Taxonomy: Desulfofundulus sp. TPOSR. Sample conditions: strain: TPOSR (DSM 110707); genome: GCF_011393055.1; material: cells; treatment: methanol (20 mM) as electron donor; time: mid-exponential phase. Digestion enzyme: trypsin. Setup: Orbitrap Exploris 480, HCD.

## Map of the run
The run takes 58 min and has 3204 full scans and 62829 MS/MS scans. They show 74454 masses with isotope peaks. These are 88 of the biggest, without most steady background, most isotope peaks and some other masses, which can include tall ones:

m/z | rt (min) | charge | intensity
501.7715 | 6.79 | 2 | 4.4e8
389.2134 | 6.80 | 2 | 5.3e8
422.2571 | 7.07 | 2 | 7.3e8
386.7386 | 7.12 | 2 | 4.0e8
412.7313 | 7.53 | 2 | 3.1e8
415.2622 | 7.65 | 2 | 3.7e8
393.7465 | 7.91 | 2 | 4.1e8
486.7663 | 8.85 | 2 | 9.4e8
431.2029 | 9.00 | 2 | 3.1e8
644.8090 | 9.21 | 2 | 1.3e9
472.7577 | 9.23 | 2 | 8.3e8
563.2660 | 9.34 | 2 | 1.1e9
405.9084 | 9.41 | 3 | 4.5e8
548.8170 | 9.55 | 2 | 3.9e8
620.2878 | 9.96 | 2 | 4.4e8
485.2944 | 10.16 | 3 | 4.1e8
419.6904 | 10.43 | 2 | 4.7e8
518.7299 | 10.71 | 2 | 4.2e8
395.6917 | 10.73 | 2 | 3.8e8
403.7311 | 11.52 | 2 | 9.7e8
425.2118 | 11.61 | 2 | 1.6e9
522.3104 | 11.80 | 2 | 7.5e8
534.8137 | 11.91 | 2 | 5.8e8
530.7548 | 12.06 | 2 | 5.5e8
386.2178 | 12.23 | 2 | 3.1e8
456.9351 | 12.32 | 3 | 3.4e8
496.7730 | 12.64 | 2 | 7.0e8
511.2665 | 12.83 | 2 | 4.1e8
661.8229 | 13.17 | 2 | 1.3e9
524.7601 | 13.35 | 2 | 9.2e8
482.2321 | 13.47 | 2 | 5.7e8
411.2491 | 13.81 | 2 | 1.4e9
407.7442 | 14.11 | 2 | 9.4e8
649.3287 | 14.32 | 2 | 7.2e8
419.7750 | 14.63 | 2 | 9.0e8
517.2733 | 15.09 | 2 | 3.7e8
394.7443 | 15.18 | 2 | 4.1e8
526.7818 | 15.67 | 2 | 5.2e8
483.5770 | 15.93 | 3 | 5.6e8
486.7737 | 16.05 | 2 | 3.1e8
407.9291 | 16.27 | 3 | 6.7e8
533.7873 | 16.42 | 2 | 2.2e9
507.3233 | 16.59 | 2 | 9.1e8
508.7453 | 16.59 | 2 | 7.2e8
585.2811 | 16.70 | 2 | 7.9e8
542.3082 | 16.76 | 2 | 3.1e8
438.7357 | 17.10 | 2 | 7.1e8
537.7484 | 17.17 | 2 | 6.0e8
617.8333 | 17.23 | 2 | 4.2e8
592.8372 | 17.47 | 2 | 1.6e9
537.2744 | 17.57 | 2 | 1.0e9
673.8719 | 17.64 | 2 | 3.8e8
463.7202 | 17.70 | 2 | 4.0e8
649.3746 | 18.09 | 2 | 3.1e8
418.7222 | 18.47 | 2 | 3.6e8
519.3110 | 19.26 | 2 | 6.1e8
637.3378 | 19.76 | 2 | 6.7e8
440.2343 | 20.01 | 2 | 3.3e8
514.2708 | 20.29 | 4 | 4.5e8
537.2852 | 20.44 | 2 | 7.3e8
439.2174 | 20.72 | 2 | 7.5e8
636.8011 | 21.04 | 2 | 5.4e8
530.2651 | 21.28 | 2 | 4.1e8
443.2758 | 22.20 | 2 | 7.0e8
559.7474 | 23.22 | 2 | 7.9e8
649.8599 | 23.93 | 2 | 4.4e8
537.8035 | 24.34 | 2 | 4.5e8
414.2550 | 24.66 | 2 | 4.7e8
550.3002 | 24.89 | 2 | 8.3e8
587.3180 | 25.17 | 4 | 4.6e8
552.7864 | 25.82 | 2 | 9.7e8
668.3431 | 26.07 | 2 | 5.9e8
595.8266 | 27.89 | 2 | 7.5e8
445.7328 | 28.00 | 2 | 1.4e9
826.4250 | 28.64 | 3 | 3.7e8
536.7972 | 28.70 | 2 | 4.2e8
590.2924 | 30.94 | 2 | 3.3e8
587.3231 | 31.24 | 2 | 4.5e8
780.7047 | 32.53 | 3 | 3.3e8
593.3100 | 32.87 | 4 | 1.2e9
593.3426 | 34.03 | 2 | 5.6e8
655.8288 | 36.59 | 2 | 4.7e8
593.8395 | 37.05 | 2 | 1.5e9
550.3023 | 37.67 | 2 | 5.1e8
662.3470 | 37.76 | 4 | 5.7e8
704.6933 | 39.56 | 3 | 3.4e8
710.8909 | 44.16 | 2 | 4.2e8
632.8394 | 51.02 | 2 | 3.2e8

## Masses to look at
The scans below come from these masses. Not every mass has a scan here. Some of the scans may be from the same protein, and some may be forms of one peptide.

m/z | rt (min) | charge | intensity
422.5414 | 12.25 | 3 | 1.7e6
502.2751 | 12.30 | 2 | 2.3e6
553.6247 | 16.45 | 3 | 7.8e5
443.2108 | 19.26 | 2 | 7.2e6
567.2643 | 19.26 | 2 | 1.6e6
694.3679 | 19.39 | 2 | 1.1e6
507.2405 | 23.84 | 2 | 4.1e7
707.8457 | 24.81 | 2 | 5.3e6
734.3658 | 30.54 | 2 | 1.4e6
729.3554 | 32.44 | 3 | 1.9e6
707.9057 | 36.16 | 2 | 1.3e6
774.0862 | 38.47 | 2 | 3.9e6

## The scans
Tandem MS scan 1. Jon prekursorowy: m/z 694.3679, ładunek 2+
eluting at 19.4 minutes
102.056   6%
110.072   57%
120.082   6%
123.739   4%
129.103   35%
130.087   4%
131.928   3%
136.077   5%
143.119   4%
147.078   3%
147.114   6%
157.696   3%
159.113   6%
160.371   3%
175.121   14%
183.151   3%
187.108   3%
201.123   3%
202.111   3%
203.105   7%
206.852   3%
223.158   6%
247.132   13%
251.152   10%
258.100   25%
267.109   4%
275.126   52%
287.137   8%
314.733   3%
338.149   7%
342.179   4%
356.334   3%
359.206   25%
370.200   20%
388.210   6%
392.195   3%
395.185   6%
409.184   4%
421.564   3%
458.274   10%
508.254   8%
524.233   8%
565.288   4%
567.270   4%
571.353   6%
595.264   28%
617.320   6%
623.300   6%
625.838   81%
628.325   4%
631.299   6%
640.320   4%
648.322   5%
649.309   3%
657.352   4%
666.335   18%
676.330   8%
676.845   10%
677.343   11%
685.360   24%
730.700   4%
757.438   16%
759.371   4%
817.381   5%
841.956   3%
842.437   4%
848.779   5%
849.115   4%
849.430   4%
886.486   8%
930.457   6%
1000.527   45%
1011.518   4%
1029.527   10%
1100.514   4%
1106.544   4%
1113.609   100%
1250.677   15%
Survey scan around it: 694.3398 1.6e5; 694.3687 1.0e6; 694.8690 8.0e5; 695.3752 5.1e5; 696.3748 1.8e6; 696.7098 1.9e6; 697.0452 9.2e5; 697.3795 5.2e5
Peak assignments: {"y(1) +R": 175.121, "y(3) +PS": 359.206, "y(4) +V": 458.274, "y(5) +I": 571.353, "y(6) +W": 757.438, "y(7) +E": 886.486, "y(8) +N": 1000.527, "y(9) +L": 1113.609, "y(10) +H": 1250.677, "y(10)^2": 625.838, "b(2) +HH": 275.126, "b(3) +L": 388.210, "b(5) +NE": 631.299, "b(6) +W": 817.381, "b(6)^2": 409.184, "b(7) +I": 930.457, "b(8) +V": 1029.527, "y(3)-17": 342.179, "y(10)-17^2": 617.320, "b(3)-18": 370.200, "b(8)-18": 1011.518, "a(2)": 247.132, "parent-18^2": 685.360, "int. HL-28": 223.158, "int. HL": 251.152, "imm. E": 102.056, "imm. H": 110.072}
Best candidate: HHLNEWIVPSR, probability 0.99
Source protein: Multimeric flavodoxin WrbA (SAMN02745219_00671, A0A1M6CGB7, Desulfofundulus thermosubterraneus)

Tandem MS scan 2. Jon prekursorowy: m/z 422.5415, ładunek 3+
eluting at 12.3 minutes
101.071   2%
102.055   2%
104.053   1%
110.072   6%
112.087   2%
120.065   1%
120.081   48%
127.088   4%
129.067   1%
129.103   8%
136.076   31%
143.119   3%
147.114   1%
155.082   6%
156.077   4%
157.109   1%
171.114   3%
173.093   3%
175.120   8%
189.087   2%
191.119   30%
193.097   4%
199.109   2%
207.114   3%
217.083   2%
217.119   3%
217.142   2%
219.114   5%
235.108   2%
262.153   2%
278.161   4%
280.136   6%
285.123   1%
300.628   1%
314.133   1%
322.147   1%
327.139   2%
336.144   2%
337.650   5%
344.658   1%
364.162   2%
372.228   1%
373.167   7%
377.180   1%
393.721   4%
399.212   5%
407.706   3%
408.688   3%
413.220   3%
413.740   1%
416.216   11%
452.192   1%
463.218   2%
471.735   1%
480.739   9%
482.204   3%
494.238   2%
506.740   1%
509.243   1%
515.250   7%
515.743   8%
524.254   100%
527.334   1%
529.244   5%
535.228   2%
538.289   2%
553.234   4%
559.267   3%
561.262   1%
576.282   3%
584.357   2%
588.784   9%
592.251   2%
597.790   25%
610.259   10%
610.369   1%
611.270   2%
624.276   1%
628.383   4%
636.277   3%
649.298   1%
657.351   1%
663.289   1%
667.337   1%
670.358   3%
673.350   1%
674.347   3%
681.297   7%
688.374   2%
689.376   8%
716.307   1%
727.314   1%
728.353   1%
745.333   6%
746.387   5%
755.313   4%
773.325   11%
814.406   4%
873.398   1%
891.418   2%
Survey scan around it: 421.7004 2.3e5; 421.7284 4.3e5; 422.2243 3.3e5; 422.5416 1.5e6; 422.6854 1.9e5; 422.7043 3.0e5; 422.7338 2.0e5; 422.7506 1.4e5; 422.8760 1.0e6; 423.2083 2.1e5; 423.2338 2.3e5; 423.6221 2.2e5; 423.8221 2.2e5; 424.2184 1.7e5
Peak assignments: {"y(1) +R": 175.120, "y(2) +S": 262.153, "y(3) +H": 399.212, "y(4)^2 +R": 278.161, "y(6)^2 +FE": 416.216, "y(7)^2 +E": 480.739, "y(8)^2 +S": 524.254, "y(9)^2 +F": 597.790, "b(2) +AF": 219.114, "y(1)-18": 157.109, "y(4)-17": 538.289, "y(5)-17": 667.337, "y(6)-17": 814.406, "y(6)-17^2": 407.706, "y(7)-18^2": 471.735, "y(8)-18^2": 515.250, "y(8)-17^2": 515.743, "y(9)-18^2": 588.784, "a(2)": 191.119, "int. SE-28": 189.087, "int. FS-28": 207.114, "int. SE": 217.083, "int. FS": 235.108, "imm. E": 102.055, "imm. H": 110.072, "imm. R-17": 112.087, "imm. F": 120.081}
Best candidate: AFSEFERHSR, probability 0.99
Source protein: Glutamate synthase domain-containing protein 2 (SAMN02745219_02632, A0A1M6JKA8, Desulfofundulus thermosubterraneus)

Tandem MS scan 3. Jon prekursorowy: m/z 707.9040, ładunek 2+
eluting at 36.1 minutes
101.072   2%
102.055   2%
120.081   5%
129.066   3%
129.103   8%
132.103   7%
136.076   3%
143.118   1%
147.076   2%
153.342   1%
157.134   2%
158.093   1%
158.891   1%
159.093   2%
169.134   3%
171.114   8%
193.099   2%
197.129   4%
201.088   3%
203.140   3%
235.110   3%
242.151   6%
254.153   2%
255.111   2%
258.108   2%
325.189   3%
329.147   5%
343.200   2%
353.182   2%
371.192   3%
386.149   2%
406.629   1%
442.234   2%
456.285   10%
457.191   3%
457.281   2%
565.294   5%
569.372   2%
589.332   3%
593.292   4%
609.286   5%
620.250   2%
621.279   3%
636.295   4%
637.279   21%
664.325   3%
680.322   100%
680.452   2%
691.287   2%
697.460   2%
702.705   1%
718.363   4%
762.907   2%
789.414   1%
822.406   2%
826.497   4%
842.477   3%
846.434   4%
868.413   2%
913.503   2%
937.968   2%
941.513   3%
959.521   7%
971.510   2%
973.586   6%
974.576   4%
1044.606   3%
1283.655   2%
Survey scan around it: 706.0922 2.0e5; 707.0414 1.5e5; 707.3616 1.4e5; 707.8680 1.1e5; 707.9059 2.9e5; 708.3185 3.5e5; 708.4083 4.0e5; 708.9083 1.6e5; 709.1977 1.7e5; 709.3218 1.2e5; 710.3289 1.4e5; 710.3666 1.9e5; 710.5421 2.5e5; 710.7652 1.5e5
Peak assignments: {"y(1) +I": 132.103, "y(2) +A": 203.140, "y(5) +PVG": 456.285, "y(6) +L": 569.372, "y(7) +K": 697.460, "y(8) +E": 826.497, "y(9) +F": 973.586, "y(10) +A": 1044.606, "b(2) +LG": 171.114, "b(3) +A": 242.151, "b(4) +E": 371.192, "b(5) +A": 442.234, "b(8) +FEK": 846.434, "b(9) +L": 959.521, "b(4)-18": 353.182, "b(9)-18": 941.513, "a(2)": 143.118, "a(4)": 343.200, "int. PVG": 254.153, "int. GAE": 258.108, "int. PVGA": 325.189, "int. GAEA": 329.147, "imm. E": 102.055, "imm. F": 120.081}
Best candidate: LGAEAFEKLPVGAI, probability 0.99
Source protein: Glutamate synthase domain-containing protein 2 (SAMN02745219_02632, A0A1M6JKA8, Desulfofundulus thermosubterraneus)

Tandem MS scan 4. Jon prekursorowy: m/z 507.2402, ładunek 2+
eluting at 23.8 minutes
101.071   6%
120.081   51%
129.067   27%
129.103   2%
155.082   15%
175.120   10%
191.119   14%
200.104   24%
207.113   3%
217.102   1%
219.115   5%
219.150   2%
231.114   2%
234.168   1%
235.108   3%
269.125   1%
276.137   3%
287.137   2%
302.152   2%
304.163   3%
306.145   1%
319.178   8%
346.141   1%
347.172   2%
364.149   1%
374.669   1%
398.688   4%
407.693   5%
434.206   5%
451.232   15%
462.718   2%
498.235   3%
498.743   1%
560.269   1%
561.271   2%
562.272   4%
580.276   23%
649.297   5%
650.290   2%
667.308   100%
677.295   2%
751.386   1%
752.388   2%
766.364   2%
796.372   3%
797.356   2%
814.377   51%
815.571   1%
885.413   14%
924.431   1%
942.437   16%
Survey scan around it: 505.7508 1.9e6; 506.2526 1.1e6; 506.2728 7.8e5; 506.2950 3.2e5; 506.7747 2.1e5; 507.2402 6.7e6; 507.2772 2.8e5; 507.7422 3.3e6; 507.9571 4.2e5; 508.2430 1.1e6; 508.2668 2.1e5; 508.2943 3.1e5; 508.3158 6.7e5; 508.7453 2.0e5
Peak assignments: {"y(1) +R": 175.120, "y(2) +E": 304.163, "y(3) +F": 451.232, "y(4) +E": 580.276, "y(5) +S": 667.308, "y(6) +F": 814.377, "y(6)^2": 407.693, "y(7) +A": 885.413, "y(8) +G": 942.437, "b(2) +AG": 129.067, "b(3) +A": 200.104, "b(4) +F": 347.172, "b(5) +S": 434.206, "y(2)-17": 287.137, "y(5)-18": 649.297, "y(6)-18": 796.372, "y(6)-17": 797.356, "y(6)-18^2": 398.688, "y(8)-18": 924.431, "y(8)-18^2": 462.718, "a(2)": 101.071, "a(4)": 319.178, "parent-18^2": 498.235, "int. AF-28": 191.119, "int. FS-28": 207.113, "int. AF": 219.115, "int. FS": 235.108, "int. GAF": 276.137, "int. AFS": 306.145, "int. FSE-18": 346.141, "int. FSE": 364.149, "imm. F": 120.081}
Best candidate: AGAFSEFER, probability 0.99
Source protein: Glutamate synthase domain-containing protein 2 (SAMN02745219_02632, A0A1M6JKA8, Desulfofundulus thermosubterraneus)

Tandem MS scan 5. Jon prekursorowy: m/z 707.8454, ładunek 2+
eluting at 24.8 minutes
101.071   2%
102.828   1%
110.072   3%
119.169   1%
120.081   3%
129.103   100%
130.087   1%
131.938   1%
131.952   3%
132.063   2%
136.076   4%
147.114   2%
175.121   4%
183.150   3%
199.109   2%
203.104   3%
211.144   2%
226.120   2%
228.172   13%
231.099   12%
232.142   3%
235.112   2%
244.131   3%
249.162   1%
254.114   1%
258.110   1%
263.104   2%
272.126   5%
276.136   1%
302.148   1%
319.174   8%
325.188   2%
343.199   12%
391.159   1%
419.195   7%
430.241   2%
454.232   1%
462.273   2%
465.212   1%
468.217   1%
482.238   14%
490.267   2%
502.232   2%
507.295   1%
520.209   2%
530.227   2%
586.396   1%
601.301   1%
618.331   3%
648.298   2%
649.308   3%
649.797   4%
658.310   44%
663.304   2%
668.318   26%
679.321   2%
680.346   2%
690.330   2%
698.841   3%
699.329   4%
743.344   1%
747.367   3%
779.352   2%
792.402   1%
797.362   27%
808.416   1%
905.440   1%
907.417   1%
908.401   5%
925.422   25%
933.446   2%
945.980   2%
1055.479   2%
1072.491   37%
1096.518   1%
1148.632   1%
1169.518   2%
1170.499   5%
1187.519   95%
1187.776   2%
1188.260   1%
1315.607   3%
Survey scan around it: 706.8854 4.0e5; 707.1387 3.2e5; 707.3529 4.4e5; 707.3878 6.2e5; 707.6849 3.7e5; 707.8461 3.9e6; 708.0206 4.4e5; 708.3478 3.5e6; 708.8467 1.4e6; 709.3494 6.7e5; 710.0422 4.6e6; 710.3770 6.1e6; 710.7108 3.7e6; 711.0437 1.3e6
Peak assignments: {"y(1) +K": 147.114, "y(4) +YN[+0.9840]G": 482.238, "y(5) +W": 668.318, "y(6) +E": 797.362, "y(7) +Q": 925.422, "y(8) +F": 1072.491, "y(9) +D": 1187.519, "y(10) +K": 1315.607, "y(10)^2": 658.310, "b(2) +VK": 228.172, "b(3) +D": 343.199, "b(4) +F": 490.267, "b(5) +Q": 618.331, "b(6) +E": 747.367, "b(7) +W": 933.446, "b(8) +Y": 1096.518, "y(1)-18": 129.103, "y(1)-17": 130.087, "y(6)-18": 779.352, "y(7)-18": 907.417, "y(7)-17": 908.401, "y(9)-18": 1169.518, "y(9)-17": 1170.499, "y(10)-18^2": 649.308, "y(10)-17^2": 649.797, "b(2)-17": 211.144, "b(3)-18": 325.188, "b(5)-17": 601.301, "a(4)": 462.273, "parent-18^2": 698.841, "parent-17^2": 699.329, "int. KD": 244.131, "int. QE": 258.110, "int. DF": 263.104, "int. FQ": 276.136, "int. DFQE": 520.209, "imm. Q": 101.071, "imm. F": 120.081, "imm. Y": 136.076}
Best candidate: VKDFQEWYN[+0.9840]GK, probability 0.80
Source protein: Glutamate synthase domain-containing protein 2 (SAMN02745219_02632, A0A1M6JKA8, Desulfofundulus thermosubterraneus), if the peptide is right

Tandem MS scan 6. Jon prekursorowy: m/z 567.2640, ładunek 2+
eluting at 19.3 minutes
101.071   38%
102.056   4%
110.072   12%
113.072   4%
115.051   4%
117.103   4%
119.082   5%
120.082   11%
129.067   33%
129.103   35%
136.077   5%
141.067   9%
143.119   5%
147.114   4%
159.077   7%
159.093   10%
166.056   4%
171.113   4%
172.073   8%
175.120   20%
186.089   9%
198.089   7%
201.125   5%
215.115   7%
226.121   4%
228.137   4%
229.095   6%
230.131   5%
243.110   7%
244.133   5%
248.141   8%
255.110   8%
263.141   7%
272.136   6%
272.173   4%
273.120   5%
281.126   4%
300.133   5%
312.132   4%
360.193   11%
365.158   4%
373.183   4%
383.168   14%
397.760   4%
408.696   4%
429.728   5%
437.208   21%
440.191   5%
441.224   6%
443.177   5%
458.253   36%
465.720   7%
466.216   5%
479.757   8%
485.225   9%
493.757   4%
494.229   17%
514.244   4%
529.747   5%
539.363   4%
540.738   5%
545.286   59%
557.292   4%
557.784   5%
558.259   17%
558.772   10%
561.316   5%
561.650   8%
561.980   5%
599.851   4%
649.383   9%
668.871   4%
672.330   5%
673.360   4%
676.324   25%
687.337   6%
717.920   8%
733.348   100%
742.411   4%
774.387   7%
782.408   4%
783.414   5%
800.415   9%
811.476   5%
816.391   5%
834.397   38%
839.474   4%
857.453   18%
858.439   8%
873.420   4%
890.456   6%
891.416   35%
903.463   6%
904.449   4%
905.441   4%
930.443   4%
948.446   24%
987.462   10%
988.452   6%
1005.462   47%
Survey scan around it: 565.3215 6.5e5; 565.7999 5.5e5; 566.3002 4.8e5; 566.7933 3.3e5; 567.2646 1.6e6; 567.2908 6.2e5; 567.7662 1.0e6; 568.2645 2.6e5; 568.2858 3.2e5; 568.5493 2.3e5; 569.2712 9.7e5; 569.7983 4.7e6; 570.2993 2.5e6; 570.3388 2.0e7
Peak assignments: {"y(1) +R": 175.120, "y(3) +PW": 458.253, "y(4) +S": 545.286, "y(5) +M": 676.324, "y(6) +G": 733.348, "y(7) +T": 834.397, "y(8) +G": 891.416, "y(9) +G": 948.446, "y(10) +G": 1005.462, "b(2) +GA": 129.067, "b(3) +G": 186.089, "b(4) +G": 243.110, "b(5) +G": 300.133, "y(3)-17": 441.224, "y(7)-18": 816.391, "y(7)-18^2": 408.696, "y(8)-18^2": 437.208, "y(9)-18^2": 465.720, "y(9)-17^2": 466.216, "y(10)-18^2": 494.229, "y(11)-18^2": 529.747, "b(6)-18": 383.168, "b(7)-18": 440.191, "a(2)": 101.071, "a(4)": 215.115, "a(5)": 272.136, "parent-18^2": 558.259, "int. GG": 115.051, "int. GT-18": 141.067, "int. GT": 159.077, "int. GGG": 172.073, "int. GGGT": 273.120, "imm. W": 159.093}
Best candidate: GAGGGTGMSPWR, probability 0.99
Source protein: Glutamate synthase domain-containing protein 2 (SAMN02745219_02632, A0A1M6JKA8, Desulfofundulus thermosubterraneus)

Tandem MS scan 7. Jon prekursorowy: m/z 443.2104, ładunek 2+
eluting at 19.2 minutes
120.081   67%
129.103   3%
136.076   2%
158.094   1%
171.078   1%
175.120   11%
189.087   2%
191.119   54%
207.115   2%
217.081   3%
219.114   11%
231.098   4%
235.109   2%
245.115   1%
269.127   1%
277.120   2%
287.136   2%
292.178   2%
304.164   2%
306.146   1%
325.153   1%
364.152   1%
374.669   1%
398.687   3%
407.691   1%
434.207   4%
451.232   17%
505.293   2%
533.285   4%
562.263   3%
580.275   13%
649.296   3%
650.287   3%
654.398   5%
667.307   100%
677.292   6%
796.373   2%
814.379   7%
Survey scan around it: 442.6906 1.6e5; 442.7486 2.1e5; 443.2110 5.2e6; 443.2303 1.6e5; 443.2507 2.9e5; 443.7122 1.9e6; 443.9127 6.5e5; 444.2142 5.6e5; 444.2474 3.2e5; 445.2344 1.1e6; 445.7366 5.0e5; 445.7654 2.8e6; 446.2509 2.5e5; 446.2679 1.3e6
Against scan 4, this peptide measures about 128.06 Da lighter. Shared peaks include that scan's y(1), y(2), y(3), y(4), y(5), y(6) and y(6)^2. Shifted by that mass: scan 4's b(4) to 219.114 (b(2) here), b(5) to 306.146 (b(3) here).
Peak assignments: {"y(1) +R": 175.120, "y(2) +E": 304.164, "y(3) +F": 451.232, "y(4) +E": 580.275, "y(5) +S": 667.307, "y(6) +F": 814.379, "y(6)^2": 407.691, "b(2) +AF": 219.114, "b(3) +S": 306.146, "y(1)-17": 158.094, "y(2)-17": 287.136, "y(4)-18": 562.263, "y(5)-18": 649.296, "y(5)-17": 650.287, "y(5)-18^2": 325.153, "y(6)-18": 796.373, "y(6)-18^2": 398.687, "a(2)": 191.119, "parent-18^2": 434.207, "int. SE-28": 189.087, "int. FS-28": 207.115, "int. SE": 217.081, "int. FS": 235.109, "int. EF": 277.120, "int. FSE": 364.152, "imm. F": 120.081}
Best candidate: AFSEFER, probability 0.99
Source protein: Glutamate synthase domain-containing protein 2 (SAMN02745219_02632, A0A1M6JKA8, Desulfofundulus thermosubterraneus)

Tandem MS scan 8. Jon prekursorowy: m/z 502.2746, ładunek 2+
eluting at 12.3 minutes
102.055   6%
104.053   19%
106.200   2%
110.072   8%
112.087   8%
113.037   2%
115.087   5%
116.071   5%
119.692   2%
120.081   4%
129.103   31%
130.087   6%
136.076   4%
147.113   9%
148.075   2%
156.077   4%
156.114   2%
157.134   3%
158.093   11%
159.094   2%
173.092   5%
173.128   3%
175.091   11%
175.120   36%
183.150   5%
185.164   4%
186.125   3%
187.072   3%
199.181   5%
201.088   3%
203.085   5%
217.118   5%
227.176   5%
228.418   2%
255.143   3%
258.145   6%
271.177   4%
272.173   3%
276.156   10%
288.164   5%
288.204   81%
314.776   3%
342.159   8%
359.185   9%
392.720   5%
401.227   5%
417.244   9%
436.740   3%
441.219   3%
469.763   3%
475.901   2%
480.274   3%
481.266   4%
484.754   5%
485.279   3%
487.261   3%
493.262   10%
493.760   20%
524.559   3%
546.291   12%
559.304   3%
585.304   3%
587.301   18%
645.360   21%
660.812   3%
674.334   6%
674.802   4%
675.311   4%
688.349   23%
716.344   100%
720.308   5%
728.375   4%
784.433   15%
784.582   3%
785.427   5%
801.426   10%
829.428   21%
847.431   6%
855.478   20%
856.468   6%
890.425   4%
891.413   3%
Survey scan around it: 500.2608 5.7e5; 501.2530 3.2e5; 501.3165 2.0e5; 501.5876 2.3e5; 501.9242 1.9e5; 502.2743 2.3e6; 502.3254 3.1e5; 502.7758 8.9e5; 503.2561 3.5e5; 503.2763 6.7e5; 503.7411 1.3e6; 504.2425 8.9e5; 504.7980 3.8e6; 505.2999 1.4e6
Peak assignments: {"y(1) +R": 175.120, "y(2) +L": 288.204, "y(3) +E": 417.244, "y(4) +E": 546.291, "y(5) +V": 645.360, "b(2) +MA": 203.085, "b(3) +R": 359.185, "b(5) +VE": 587.301, "b(6) +E": 716.344, "b(7) +L": 829.428, "y(1)-17": 158.093, "y(2)-17": 271.177, "y(6)-17": 784.433, "y(6)-17^2": 392.720, "y(7)-17": 855.478, "b(3)-17": 342.159, "a(2)": 175.091, "a(5)": 559.304, "a(6)": 688.349, "parent-17^2": 493.760, "imm. E": 102.055, "imm. M": 104.053, "imm. R-17": 112.087, "y(1)-17+i": 159.094}
Best candidate: MARVEELR, probability 0.99
Source protein: Glutamate synthase domain-containing protein 2 (SAMN02745219_02632, A0A1M6JKA8, Desulfofundulus thermosubterraneus)

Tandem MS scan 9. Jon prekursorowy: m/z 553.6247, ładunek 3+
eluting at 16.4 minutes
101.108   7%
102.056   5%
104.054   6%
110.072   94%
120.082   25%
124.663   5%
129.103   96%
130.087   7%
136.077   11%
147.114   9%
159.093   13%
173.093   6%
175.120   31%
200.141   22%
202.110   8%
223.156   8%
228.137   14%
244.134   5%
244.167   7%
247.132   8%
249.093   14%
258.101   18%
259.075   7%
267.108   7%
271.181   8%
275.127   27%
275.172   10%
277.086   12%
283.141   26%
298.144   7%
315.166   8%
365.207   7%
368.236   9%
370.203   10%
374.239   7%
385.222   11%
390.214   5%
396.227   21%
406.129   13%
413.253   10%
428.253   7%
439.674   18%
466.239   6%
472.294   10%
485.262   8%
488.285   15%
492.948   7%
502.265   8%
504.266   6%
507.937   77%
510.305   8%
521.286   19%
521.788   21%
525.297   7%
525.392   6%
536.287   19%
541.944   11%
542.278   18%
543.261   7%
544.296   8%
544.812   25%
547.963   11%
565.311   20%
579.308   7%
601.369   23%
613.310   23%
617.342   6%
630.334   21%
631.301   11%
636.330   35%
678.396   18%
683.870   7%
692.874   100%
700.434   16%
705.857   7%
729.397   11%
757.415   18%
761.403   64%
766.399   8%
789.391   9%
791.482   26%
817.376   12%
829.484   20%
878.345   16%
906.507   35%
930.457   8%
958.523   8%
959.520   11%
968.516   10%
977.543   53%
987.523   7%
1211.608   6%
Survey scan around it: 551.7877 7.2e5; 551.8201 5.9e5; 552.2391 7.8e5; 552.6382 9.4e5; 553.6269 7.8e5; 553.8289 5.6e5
Compared with scan 1, this peptide measures about 271.13 Da heavier. Shared peaks include that scan's b(2), b(5), b(6), b(7) and y(1). Shifted by that mass, divided by the ion's charge: scan 1's y(3) to 630.334 (y(5) here), y(4) to 729.397 (y(6) here), y(10)^2 to 761.403 (y(12)^2 here).
Peak assignments: {"y(1) +R": 175.120, "y(5)": 630.334, "y(6) +V": 729.397, "y(6)^2": 365.207, "y(9)^2 +EWI": 579.308, "y(10)^2 +N": 636.330, "y(11)^2 +L": 692.874, "y(12)^2 +H": 761.403, "y(12)^3": 507.937, "b(2) +HH": 275.127, "b(5) +LNE": 631.301, "b(6) +W": 817.376, "b(7) +I": 930.457, "y(5)-17": 613.310, "y(11)-18^2": 683.870, "b(3)-18": 370.203, "a(2)": 247.132, "int. LNEW": 543.261, "imm. E": 102.056, "imm. H": 110.072, "imm. W": 159.093}
Best candidate: HHLNEWIVPSRDR, probability 0.99
Source protein: Multimeric flavodoxin WrbA (SAMN02745219_00671, A0A1M6CGB7, Desulfofundulus thermosubterraneus)

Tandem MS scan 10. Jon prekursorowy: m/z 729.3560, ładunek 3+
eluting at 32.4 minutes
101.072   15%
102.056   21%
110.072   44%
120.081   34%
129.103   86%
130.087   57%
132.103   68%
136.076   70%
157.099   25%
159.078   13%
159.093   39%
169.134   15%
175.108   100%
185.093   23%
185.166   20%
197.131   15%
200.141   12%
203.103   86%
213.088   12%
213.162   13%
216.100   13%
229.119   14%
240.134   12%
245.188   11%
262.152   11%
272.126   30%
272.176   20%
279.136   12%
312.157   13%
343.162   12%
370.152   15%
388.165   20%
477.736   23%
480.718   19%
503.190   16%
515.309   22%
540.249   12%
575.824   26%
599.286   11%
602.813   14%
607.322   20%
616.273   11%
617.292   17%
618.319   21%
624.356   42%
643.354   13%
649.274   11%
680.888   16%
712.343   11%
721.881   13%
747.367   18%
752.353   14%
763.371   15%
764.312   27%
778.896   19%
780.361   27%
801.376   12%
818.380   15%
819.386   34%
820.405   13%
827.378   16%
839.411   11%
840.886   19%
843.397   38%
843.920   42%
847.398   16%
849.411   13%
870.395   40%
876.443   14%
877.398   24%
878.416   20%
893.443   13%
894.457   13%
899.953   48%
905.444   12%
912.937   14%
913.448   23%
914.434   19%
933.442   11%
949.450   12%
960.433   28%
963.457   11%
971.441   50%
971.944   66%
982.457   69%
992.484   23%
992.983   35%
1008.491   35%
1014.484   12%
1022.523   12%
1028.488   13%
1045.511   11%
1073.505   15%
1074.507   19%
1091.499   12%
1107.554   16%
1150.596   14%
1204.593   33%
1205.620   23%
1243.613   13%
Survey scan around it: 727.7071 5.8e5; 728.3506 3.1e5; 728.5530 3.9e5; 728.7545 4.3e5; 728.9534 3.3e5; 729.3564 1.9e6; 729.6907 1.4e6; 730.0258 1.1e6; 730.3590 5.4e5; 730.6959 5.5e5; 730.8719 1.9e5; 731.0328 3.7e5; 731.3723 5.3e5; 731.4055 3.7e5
Peak assignments: {"y(1) +L": 132.103, "y(2) +I": 245.188, "y(5) +HFN": 643.354, "y(7) +YS": 893.443, "y(8) +D": 1008.491, "y(9) +V": 1107.554, "y(10) +P": 1204.593, "y(10)^2": 602.813, "y(15)^2": 913.448, "y(17)^2 +SA": 992.484, "b(2) +TT": 203.103, "b(8)": 819.386, "b(9) +Y": 982.457, "b(10)^2 +P": 540.249, "b(15)^2": 840.886, "b(16)^2 +F": 914.434, "b(17)^2 +N": 971.441, "y(7)-17": 876.443, "b(2)-18": 185.093, "b(3)-18": 272.126, "b(4)-18": 343.162, "b(8)-18": 801.376, "a(2)": 175.108, "int. PVD": 312.157, "int. YSH-18": 370.152, "int. YSH": 388.165, "int. DYSH": 503.190, "imm. Q": 101.072, "imm. H": 110.072, "imm. F": 120.081, "imm. Y": 136.076, "b(17)^2+i": 971.944, "y(17)^2+i": 992.983}
Best candidate: TTSASQKDYPVDYSHFNIL, probability 0.99
Source protein: Glutamate synthase domain-containing protein 2 (SAMN02745219_02632, A0A1M6JKA8, Desulfofundulus thermosubterraneus)

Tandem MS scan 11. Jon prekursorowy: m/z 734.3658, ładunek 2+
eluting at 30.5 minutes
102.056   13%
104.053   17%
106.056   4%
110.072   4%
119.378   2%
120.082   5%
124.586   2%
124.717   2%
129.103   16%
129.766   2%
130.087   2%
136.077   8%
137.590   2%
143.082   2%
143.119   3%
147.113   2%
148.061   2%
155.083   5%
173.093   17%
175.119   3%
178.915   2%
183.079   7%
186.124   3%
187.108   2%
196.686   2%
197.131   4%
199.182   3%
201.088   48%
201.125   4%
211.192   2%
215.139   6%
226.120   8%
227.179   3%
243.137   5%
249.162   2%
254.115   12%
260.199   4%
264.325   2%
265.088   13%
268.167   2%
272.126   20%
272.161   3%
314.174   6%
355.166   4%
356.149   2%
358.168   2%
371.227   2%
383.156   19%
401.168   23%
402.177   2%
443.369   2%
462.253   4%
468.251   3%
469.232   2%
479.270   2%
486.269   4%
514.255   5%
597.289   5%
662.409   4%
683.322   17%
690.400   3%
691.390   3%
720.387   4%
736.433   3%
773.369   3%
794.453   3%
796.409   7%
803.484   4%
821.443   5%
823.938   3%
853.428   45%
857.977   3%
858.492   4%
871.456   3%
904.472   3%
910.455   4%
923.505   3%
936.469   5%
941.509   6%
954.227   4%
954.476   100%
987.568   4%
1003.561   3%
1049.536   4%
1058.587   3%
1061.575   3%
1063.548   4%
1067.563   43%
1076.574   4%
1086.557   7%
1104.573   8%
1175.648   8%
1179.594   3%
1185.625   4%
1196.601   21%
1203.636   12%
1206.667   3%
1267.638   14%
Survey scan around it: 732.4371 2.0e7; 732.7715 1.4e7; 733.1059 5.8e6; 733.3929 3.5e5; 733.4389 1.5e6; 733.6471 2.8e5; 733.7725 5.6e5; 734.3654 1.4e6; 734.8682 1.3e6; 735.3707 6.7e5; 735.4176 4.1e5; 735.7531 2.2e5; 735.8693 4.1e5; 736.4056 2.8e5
Peak assignments: {"y(2) +MD": 265.088, "y(5) +RYV": 683.322, "y(6) +I": 796.409, "y(7) +G": 853.428, "y(8) +T": 954.476, "y(9) +I": 1067.563, "y(10) +E": 1196.601, "y(11) +A": 1267.638, "b(2) +EA": 201.088, "b(3) +A": 272.126, "b(4) +E": 401.168, "b(5) +I": 514.255, "b(9)": 941.509, "b(10) +Y": 1104.573, "b(11) +V": 1203.636, "y(8)-18": 936.469, "y(8)-17^2": 469.232, "y(9)-18": 1049.536, "y(10)-17": 1179.594, "b(2)-18": 183.079, "b(3)-18": 254.115, "b(4)-18": 383.156, "b(6)-18": 597.289, "b(9)-18": 923.505, "b(9)-18^2": 462.253, "b(10)-18": 1086.557, "b(11)-18": 1185.625, "a(1)": 102.056, "a(2)": 173.093, "a(10)": 1076.574, "a(11)": 1175.648, "int. AA": 143.082, "int. IT-18": 197.131, "int. IT": 215.139, "int. EI": 243.137, "int. ITG": 272.161, "int. AEI": 314.174, "imm. M": 104.053, "imm. Y": 136.077}
Best candidate: EAAEITGIRYVMD, probability 0.99
Source protein: Glutamate synthase domain-containing protein 2 (SAMN02745219_02632, A0A1M6JKA8, Desulfofundulus thermosubterraneus)

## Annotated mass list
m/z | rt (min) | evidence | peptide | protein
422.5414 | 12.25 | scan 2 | AFSEFERHSR | Glutamate synthase domain-containing protein 2 (A0A1M6JKA8)
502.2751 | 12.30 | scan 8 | MARVEELR | Glutamate synthase domain-containing protein 2 (A0A1M6JKA8)
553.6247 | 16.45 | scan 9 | HHLNEWIVPSRDR | Multimeric flavodoxin WrbA (A0A1M6CGB7)
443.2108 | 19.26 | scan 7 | AFSEFER | Glutamate synthase domain-containing protein 2 (A0A1M6JKA8)
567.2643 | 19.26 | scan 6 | GAGGGTGMSPWR | Glutamate synthase domain-containing protein 2 (A0A1M6JKA8)
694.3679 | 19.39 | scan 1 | HHLNEWIVPSR | Multimeric flavodoxin WrbA (A0A1M6CGB7)
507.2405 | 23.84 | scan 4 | AGAFSEFER | Glutamate synthase domain-containing protein 2 (A0A1M6JKA8)
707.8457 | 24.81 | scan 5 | VKDFQEWYN[+0.9840]GK (uncertain) | Glutamate synthase domain-containing protein 2 (A0A1M6JKA8), if the peptide is right
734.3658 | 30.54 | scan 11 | EAAEITGIRYVMD | Glutamate synthase domain-containing protein 2 (A0A1M6JKA8)
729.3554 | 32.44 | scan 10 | TTSASQKDYPVDYSHFNIL | Glutamate synthase domain-containing protein 2 (A0A1M6JKA8)
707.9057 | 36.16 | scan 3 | LGAEAFEKLPVGAI | Glutamate synthase domain-containing protein 2 (A0A1M6JKA8)
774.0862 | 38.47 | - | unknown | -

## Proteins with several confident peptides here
- Scans 1 and 9: 2 peptides of Multimeric flavodoxin WrbA (SAMN02745219_00671, A0A1M6CGB7, Desulfofundulus thermosubterraneus). These scans cover residues 253-265 of its 282 residues.
- Scans 2, 3, 4, 6, 7, 8, 10 and 11: 8 peptides of Glutamate synthase domain-containing protein 2 (SAMN02745219_02632, A0A1M6JKA8, Desulfofundulus thermosubterraneus). These scans cover residues 62-80, 265-276, 286-293, 331-342, 451-464 and 503-515 of its 526 residues. Scan 5 may belong here too.